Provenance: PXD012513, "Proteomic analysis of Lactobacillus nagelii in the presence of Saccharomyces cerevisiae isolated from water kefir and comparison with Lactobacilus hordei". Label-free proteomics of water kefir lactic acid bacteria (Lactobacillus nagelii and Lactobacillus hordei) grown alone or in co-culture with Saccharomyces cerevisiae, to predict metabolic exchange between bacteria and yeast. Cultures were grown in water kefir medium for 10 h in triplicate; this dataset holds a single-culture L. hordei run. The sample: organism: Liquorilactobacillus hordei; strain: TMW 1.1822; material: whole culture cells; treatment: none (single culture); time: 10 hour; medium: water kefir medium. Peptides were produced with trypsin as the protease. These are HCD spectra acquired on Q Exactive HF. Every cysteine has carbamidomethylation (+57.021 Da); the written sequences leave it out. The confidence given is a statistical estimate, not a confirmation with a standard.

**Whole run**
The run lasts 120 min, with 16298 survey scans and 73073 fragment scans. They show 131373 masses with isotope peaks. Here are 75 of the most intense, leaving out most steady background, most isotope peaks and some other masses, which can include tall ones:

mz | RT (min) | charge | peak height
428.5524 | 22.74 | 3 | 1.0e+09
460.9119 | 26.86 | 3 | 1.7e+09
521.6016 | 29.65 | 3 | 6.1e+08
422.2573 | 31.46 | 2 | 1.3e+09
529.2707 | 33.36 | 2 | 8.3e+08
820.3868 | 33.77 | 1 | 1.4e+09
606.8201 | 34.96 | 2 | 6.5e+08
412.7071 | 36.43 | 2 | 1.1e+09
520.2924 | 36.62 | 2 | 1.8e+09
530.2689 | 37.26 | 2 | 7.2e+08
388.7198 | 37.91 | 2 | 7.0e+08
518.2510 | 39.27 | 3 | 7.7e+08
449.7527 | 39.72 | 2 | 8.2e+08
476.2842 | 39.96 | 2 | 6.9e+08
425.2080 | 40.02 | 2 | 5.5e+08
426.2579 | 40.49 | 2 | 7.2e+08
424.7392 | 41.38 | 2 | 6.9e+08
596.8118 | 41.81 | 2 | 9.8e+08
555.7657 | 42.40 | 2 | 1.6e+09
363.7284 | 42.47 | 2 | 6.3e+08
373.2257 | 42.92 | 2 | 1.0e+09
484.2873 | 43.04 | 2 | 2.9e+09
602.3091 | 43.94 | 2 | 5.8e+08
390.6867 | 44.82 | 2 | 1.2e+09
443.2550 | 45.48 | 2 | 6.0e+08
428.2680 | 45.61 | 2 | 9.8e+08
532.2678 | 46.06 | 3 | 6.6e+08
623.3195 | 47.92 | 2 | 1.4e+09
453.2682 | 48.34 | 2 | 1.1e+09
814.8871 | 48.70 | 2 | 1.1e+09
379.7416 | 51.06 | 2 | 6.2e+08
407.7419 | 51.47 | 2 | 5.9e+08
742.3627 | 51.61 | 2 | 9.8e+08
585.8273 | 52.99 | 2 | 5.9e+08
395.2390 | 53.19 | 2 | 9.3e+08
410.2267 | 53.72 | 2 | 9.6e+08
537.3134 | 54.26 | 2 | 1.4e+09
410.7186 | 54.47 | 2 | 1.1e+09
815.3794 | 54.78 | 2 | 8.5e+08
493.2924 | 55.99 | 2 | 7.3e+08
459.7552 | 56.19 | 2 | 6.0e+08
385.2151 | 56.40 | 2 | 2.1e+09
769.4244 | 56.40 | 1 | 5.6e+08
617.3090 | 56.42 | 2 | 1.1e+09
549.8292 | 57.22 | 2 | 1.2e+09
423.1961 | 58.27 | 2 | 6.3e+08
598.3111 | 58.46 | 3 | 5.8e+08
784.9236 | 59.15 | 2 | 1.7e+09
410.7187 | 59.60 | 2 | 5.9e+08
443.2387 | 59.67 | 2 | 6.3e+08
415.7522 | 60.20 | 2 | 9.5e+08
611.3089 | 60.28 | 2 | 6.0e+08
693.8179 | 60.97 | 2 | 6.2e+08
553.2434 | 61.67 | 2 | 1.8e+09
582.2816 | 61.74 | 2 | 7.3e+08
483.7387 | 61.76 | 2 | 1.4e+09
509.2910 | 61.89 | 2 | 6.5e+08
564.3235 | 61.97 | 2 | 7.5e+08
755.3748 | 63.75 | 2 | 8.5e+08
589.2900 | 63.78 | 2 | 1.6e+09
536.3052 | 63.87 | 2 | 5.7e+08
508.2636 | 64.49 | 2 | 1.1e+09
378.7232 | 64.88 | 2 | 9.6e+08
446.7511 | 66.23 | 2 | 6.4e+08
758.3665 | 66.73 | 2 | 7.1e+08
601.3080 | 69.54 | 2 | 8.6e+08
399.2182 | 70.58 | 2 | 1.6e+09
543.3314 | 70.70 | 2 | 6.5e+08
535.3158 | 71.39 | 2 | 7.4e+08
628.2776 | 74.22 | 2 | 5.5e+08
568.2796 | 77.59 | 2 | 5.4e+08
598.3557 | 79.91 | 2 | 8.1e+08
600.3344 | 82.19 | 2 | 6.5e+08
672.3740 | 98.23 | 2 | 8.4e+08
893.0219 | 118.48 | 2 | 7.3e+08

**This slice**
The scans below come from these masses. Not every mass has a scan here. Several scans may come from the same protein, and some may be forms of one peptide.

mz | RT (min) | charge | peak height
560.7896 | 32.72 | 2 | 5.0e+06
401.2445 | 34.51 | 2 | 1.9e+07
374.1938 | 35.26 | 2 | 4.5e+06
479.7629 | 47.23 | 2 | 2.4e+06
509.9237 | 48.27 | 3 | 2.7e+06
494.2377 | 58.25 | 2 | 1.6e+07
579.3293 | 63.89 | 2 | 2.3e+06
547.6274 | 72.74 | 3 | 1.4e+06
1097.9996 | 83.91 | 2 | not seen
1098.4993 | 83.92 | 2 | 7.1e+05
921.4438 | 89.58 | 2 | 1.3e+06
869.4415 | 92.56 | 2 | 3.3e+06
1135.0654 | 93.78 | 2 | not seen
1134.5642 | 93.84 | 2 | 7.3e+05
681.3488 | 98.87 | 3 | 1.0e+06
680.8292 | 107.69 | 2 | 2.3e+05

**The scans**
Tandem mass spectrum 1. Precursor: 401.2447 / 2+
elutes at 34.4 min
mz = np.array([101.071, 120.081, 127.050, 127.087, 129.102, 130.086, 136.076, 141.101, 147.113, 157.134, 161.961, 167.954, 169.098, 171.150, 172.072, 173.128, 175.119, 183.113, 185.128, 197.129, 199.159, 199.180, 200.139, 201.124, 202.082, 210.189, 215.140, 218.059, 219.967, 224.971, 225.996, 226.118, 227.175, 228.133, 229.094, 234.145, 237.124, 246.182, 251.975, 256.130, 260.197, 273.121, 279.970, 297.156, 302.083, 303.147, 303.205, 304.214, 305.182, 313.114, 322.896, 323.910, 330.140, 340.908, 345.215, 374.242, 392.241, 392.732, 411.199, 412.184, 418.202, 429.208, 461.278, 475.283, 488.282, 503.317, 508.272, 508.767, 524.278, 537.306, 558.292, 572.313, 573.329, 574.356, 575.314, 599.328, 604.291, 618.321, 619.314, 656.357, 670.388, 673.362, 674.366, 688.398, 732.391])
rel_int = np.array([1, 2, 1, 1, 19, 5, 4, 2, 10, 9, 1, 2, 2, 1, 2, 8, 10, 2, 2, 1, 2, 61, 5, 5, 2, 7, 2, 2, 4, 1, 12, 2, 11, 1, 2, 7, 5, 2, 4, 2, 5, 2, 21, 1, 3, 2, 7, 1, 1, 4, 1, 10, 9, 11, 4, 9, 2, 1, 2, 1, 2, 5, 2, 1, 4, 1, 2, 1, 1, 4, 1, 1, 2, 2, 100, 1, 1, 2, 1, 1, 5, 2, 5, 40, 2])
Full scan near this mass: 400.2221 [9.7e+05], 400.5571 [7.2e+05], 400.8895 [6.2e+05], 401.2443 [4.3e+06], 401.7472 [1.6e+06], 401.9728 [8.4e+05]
Labelled peaks:
y1	147.113
y2	260.197
y3	374.242
y4	461.278
y5	575.314
y6	688.398
b2	227.175
y1-H2O	129.102
y1-NH3	130.086
y5-NH3	558.292
y6-H2O	670.388
b5-H2O	524.278
a2	199.180
prec-H2O(2+)	392.241
prec-NH3(2+)	392.732
int. LN-CO	200.139
int. NS	202.082
int. LN	228.133
int. LNSN	429.208
Peptide call: LLNSNLK
How sure: very likely, 95%

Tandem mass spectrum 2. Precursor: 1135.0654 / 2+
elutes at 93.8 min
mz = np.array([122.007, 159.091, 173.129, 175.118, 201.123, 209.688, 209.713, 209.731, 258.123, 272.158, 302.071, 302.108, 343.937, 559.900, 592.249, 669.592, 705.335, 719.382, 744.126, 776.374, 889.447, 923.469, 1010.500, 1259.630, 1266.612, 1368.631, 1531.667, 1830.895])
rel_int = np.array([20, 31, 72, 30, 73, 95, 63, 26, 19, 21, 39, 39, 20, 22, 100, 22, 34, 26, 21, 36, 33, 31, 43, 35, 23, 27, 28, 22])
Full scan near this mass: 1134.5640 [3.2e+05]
Labelled peaks:
y1	175.118
y4	592.249
y5	705.335
y6	776.374
y7	889.447
y10	1259.630
y15	1830.895
b11	1266.612
Peptide call: LPQVDQQEAQEILAICEQR with an M+1 precursor
How sure: very likely, 85%

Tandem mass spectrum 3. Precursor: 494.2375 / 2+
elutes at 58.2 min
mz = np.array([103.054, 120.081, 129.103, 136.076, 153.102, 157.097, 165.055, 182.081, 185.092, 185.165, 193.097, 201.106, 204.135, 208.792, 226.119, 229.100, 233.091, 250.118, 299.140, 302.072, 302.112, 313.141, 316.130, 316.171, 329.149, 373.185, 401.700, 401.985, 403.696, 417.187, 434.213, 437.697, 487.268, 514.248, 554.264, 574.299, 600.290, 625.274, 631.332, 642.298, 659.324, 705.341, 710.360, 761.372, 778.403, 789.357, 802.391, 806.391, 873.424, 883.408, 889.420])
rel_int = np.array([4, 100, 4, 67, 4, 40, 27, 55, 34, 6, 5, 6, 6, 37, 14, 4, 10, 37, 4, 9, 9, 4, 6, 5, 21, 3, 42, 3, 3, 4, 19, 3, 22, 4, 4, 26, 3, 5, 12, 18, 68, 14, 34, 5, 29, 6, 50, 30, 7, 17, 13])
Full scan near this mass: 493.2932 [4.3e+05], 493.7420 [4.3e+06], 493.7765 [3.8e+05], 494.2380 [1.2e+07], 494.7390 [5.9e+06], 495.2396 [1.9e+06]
Labelled peaks: no ion series assigned
Peptide call: no peptide assigned

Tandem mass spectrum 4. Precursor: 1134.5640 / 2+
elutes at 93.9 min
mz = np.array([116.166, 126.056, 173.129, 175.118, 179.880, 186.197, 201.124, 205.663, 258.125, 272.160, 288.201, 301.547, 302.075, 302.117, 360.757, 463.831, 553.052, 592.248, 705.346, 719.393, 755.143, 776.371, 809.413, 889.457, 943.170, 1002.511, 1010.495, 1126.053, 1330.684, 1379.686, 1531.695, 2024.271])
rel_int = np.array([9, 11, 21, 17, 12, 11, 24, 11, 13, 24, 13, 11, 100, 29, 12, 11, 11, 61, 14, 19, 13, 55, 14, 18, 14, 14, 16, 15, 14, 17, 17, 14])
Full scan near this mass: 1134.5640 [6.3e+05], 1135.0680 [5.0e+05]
Labelled peaks:
y1	175.118
y4	592.248
y5	705.346
y6	776.371
y7	889.457
y11	1330.684
b7	809.413
b12	1379.686
prec-NH3(2+)	1126.053
Peptide call: LPQVDQQEAQEILAICEQR
How sure: very likely, 90%

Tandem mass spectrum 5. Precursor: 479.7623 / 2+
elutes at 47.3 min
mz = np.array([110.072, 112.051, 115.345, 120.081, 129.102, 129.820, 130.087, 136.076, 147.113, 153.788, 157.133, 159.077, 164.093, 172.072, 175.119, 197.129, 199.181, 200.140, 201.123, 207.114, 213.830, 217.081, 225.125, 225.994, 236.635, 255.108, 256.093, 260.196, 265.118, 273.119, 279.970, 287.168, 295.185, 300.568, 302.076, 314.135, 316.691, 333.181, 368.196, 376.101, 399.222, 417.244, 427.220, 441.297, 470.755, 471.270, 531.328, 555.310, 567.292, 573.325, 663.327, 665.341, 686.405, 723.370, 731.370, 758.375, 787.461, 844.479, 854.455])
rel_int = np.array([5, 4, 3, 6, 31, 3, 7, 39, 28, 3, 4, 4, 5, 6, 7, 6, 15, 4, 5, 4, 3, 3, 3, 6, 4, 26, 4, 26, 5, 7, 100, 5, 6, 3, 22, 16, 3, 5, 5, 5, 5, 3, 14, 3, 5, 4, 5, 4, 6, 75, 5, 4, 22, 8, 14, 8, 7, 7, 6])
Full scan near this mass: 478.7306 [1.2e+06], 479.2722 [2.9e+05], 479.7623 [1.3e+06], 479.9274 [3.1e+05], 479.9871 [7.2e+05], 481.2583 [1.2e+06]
Labelled peaks:
y1	147.113
y2	260.196
y5	573.325
y5(2+)	287.168
y6	686.405
y7	787.461
y8	844.479
b2	172.072
b3	273.119
y1-H2O	129.102
y1-NH3	130.087
y5-H2O	555.310
b3-H2O	255.108
b3-NH3	256.093
b4-H2O	368.196
prec-H2O(2+)	470.755
int. PTD	314.135
int. LPTD	427.220
Peptide call: NGTLPTDIK
How sure: near certain, 99%

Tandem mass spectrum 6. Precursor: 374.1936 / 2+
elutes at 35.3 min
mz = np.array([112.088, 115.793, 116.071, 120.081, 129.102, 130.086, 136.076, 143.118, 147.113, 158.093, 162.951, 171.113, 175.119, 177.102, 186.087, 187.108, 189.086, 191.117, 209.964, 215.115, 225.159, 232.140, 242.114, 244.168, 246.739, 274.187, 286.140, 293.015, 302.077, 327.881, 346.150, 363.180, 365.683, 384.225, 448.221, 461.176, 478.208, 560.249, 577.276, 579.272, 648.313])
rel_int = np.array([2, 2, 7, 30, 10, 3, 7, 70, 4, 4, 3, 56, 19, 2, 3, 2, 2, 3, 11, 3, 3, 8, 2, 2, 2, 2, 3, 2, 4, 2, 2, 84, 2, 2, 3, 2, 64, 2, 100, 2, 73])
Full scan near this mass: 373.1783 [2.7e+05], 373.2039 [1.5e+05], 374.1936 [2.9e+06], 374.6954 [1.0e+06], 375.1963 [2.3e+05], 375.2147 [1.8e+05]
Labelled peaks:
y1	175.119
y2	232.140
y3	363.180
y4	478.208
y5	577.276
y6	648.313
b2	171.113
y1-NH3	158.093
y2-NH3	215.115
y3-NH3	346.150
y4-NH3	461.176
y5-NH3	560.249
a2	143.118
prec-NH3(2+)	365.683
int. AVD	286.140
imm. R-NH3	112.088
Peptide call: VAVDMGR
How sure: near certain, 99%

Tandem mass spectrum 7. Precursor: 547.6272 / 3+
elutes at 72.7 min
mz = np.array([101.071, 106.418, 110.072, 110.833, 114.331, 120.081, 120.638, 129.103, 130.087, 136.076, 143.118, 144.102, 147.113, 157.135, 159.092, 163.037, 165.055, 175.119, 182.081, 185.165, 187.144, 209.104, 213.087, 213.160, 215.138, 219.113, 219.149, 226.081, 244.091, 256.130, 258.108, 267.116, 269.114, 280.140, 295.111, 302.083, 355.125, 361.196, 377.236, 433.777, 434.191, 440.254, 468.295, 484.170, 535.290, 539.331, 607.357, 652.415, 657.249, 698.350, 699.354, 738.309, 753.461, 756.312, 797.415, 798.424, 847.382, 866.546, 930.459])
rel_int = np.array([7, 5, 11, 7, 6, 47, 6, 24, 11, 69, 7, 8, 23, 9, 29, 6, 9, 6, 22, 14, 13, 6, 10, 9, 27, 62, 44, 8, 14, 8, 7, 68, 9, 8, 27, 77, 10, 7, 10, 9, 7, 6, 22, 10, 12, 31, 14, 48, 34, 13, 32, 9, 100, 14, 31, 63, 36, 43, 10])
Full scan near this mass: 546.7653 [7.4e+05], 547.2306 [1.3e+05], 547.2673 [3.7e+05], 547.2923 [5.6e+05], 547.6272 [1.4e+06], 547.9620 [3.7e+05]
Labelled peaks:
y1	147.113
y4	468.295
y5	539.331
y6	652.415
y7	753.461
y7(2+)	377.236
y8	866.546
y8(2+)	433.777
b2	258.108
y1-H2O	129.103
y1-NH3	130.087
b3-NH3	355.125
b4-NH3	484.170
b6-H2O	657.249
b7-H2O	756.312
a1	101.071
int. AHA	280.140
imm. H	110.072
Peptide call: QENESSVITLAHAIK with an M+1 precursor
How sure: near certain, 99%

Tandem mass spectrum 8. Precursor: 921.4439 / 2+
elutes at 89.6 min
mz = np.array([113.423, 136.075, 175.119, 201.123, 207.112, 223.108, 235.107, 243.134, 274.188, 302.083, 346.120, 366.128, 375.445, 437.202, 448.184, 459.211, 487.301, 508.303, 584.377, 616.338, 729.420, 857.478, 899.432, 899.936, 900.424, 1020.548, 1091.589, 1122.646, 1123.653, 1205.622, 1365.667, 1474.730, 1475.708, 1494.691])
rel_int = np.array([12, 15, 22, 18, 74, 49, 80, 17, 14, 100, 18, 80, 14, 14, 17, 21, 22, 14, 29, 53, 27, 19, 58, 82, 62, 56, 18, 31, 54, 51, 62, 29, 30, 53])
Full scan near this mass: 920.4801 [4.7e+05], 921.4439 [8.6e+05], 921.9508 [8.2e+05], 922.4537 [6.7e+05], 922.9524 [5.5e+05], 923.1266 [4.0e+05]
Labelled peaks:
y1	175.119
y2	274.188
y4	487.301
y5	616.338
y6	729.420
y7	857.478
y8	1020.548
y9	1091.589
y10	1205.622
y11	1365.667
y12	1494.691
b2	235.107
a2	207.112
int. IE	243.134
int. CNA	346.120
imm. Y	136.075
Peptide call: SFIECNAYQIENVVR
How sure: near certain, 99%

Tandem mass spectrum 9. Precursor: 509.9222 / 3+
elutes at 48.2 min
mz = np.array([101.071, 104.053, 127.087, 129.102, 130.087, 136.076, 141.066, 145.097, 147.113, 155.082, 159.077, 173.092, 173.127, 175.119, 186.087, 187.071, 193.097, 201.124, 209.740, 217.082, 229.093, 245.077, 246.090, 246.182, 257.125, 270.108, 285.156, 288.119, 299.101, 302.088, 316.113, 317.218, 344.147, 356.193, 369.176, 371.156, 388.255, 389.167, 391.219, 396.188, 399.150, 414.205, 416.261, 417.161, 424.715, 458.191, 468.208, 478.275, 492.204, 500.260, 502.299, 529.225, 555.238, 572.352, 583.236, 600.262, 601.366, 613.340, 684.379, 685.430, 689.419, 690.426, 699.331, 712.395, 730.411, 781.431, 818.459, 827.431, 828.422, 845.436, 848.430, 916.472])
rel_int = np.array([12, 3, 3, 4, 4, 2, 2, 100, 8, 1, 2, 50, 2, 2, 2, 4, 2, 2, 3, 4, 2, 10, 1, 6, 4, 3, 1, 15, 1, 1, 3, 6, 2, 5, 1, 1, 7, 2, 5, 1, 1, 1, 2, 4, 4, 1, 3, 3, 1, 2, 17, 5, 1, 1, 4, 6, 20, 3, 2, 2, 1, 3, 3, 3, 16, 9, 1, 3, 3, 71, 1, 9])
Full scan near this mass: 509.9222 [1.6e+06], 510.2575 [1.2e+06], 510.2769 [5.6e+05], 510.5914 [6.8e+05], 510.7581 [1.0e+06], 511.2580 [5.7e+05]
Labelled peaks:
y1	175.119
y5	613.340
y6	684.379
y7	781.431
y7(2+)	391.219
b2	246.090
imm. M	104.053
Peptide call: MNETTGLPASTIHR
How sure: very likely, 90%

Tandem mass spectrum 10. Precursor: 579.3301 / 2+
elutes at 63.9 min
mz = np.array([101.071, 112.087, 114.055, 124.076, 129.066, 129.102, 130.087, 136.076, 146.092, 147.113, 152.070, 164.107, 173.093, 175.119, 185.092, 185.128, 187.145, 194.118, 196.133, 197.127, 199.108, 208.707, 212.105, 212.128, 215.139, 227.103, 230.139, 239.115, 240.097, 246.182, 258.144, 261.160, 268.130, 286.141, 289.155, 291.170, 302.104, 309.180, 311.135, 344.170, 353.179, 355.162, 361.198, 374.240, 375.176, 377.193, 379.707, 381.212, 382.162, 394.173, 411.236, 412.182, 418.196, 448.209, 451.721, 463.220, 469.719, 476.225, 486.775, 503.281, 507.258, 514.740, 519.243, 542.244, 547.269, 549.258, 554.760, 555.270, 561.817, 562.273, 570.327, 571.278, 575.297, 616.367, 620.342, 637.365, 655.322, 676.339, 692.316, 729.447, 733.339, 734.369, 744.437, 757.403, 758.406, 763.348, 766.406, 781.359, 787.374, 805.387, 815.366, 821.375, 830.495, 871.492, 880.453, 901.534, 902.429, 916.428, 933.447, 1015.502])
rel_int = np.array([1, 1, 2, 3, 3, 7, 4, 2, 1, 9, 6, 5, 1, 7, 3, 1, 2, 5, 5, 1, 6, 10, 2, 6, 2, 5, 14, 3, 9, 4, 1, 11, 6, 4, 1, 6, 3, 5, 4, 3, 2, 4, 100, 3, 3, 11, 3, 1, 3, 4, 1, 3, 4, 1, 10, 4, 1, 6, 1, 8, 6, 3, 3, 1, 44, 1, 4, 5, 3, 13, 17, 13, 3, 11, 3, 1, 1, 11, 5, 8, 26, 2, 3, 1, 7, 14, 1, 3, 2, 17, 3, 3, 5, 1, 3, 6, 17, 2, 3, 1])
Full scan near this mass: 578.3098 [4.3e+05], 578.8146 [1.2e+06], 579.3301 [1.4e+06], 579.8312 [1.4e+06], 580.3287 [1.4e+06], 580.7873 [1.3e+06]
Labelled peaks:
y1	147.113
y3	374.240
y4	503.281
y5	616.367
y6	729.447
y7	830.495
y8	901.534
y1-H2O	129.102
y1-NH3	130.087
b2-H2O	239.115
b2-NH3	240.097
b3-NH3	311.135
b4-NH3	412.182
b6-H2O	637.365
b7-H2O	766.406
b8-H2O	880.453
a1	101.071
prec-H2O(2+)	570.327
Peptide call: QQATLIENLK
How sure: near certain, 99%

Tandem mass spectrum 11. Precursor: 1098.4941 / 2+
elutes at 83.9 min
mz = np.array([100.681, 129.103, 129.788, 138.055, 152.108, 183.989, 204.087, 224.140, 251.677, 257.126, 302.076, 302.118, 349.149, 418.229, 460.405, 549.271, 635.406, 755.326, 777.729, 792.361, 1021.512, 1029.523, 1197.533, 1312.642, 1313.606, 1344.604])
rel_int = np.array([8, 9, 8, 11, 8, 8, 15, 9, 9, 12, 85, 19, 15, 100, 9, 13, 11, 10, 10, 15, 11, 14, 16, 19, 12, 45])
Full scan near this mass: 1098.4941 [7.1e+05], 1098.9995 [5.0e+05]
Labelled peaks:
y4	418.229
y5	549.271
y7	792.361
y10	1197.533
y11	1344.604
b3	349.149
y1-H2O	129.103
int. QQ	257.126
Peptide call: YGQQFQVFNYQNEMPSSK with an M+1 precursor
How sure: very likely, 85%

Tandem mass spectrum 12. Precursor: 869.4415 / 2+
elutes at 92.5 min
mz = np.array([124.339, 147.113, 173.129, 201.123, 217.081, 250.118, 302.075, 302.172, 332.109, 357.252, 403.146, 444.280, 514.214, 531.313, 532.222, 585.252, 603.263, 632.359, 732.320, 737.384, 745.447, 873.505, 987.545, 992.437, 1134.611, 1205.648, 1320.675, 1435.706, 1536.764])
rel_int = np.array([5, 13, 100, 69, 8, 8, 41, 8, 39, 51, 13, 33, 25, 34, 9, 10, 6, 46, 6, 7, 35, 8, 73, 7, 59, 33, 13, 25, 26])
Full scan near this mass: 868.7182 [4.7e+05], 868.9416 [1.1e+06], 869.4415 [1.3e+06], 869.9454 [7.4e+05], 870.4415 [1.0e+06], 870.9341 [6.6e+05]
Labelled peaks:
y1	147.113
y3	357.252
y4	444.280
y5	531.313
y6	632.359
y7	745.447
y8	873.505
y9	987.545
y10	1134.611
y11	1205.648
y12	1320.675
y13	1435.706
y14	1536.764
b2	201.123
b3	302.172
b5	532.222
b6	603.263
b9	992.437
b5-H2O	514.214
b6-H2O	585.252
b7-H2O	732.320
a2	173.129
int. TD	217.081
int. TDD	332.109
int. TDDA	403.146
Peptide call: SLTDDAFNQLTSSPLK with an M+1 precursor
How sure: near certain, 99%

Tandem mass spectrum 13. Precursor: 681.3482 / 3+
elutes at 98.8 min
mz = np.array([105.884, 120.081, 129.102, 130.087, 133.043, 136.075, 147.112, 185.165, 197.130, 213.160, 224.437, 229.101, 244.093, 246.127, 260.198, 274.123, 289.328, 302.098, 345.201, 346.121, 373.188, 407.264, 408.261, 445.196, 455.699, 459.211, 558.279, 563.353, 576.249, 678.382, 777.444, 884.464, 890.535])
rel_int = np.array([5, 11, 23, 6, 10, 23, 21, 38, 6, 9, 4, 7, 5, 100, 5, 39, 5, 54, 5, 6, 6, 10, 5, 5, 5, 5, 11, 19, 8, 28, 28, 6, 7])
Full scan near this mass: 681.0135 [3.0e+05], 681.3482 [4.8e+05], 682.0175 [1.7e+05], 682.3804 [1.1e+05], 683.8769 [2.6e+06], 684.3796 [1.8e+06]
Labelled peaks: no ion series assigned
Peptide call: unknown

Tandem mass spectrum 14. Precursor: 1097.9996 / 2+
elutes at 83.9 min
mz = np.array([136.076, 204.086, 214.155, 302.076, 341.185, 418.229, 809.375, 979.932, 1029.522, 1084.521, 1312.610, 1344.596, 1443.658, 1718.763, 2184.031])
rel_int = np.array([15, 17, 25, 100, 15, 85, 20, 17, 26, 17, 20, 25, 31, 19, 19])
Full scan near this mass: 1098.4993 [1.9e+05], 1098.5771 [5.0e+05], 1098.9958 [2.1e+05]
Labelled peaks:
y4	418.229
y11	1344.596
y12	1443.658
y14	1718.763
imm. Y	136.076
Peptide call: YGQQFQVFNYQNEMPSSK
How sure: toss-up, 60%

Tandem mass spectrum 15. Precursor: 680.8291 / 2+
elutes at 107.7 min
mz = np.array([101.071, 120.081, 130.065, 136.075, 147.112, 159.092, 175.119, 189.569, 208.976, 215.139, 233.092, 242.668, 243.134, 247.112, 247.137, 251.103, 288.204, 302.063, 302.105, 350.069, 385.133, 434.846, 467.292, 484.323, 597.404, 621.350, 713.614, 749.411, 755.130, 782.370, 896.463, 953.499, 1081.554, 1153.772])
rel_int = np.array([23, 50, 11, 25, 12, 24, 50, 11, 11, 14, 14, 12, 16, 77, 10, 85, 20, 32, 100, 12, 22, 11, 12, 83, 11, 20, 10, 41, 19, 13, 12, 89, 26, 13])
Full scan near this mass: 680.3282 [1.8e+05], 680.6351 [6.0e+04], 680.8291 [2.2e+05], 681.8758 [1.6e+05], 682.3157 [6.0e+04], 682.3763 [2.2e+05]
Labelled peaks:
y1	175.119
y2	288.204
y4	621.350
y5	749.411
y6	896.463
y7	953.499
y8	1081.554
a2	251.103
imm. Q	101.071
imm. F	120.081
imm. Y	136.075
imm. W	159.092
Peptide call: DYQGFQFWLR with an M+1 precursor
How sure: near certain, 99%

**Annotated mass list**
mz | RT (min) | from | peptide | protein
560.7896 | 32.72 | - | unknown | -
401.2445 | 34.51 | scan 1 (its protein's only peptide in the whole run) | LLNSNLK | STD1 (rests on one peptide)
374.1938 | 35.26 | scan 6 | VAVDMGR | Dihydroneopterin aldolase (A0A3S6QQV5)
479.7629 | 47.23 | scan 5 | NGTLPTDIK | recD2
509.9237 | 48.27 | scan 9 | MNETTGLPASTIHR | recD2
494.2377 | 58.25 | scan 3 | unknown | -
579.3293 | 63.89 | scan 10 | QQATLIENLK | recD2
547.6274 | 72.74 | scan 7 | QENESSVITLAHAIK with an M+1 precursor | recD2
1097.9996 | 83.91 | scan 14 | YGQQFQVFNYQNEMPSSK (uncertain) | recD2, if the peptide is right
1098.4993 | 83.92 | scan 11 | YGQQFQVFNYQNEMPSSK with an M+1 precursor | recD2
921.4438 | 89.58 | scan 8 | SFIECNAYQIENVVR | recD2
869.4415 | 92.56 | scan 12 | SLTDDAFNQLTSSPLK with an M+1 precursor | Dihydroneopterin aldolase (A0A3S6QQV5)
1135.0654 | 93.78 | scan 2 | LPQVDQQEAQEILAICEQR with an M+1 precursor | Dihydroneopterin aldolase (A0A3S6QQV5)
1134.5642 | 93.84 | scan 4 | LPQVDQQEAQEILAICEQR | Dihydroneopterin aldolase (A0A3S6QQV5)
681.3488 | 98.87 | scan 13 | unknown | -
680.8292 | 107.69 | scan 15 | DYQGFQFWLR with an M+1 precursor | Dihydroneopterin aldolase (A0A3S6QQV5)

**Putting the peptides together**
- Scans 2, 4, 6, 12 and 15: 4 peptides of Dihydroneopterin aldolase (BSQ49_10015, A0A3S6QQV5, Liquorilactobacillus hordei). These scans cover residues 23-38, 78-94 and 99-117 of its 145 residues.
- Scans 5, 7, 8, 9, 10 and 11: 6 peptides of ATP-dependent RecD2 DNA helicase (recD2, A0A3Q8CKG8, Liquorilactobacillus hordei). These scans cover residues 79-96, 147-156, 415-428, 514-537 and 544-558 of its 806 residues. Scan 14 may belong here too.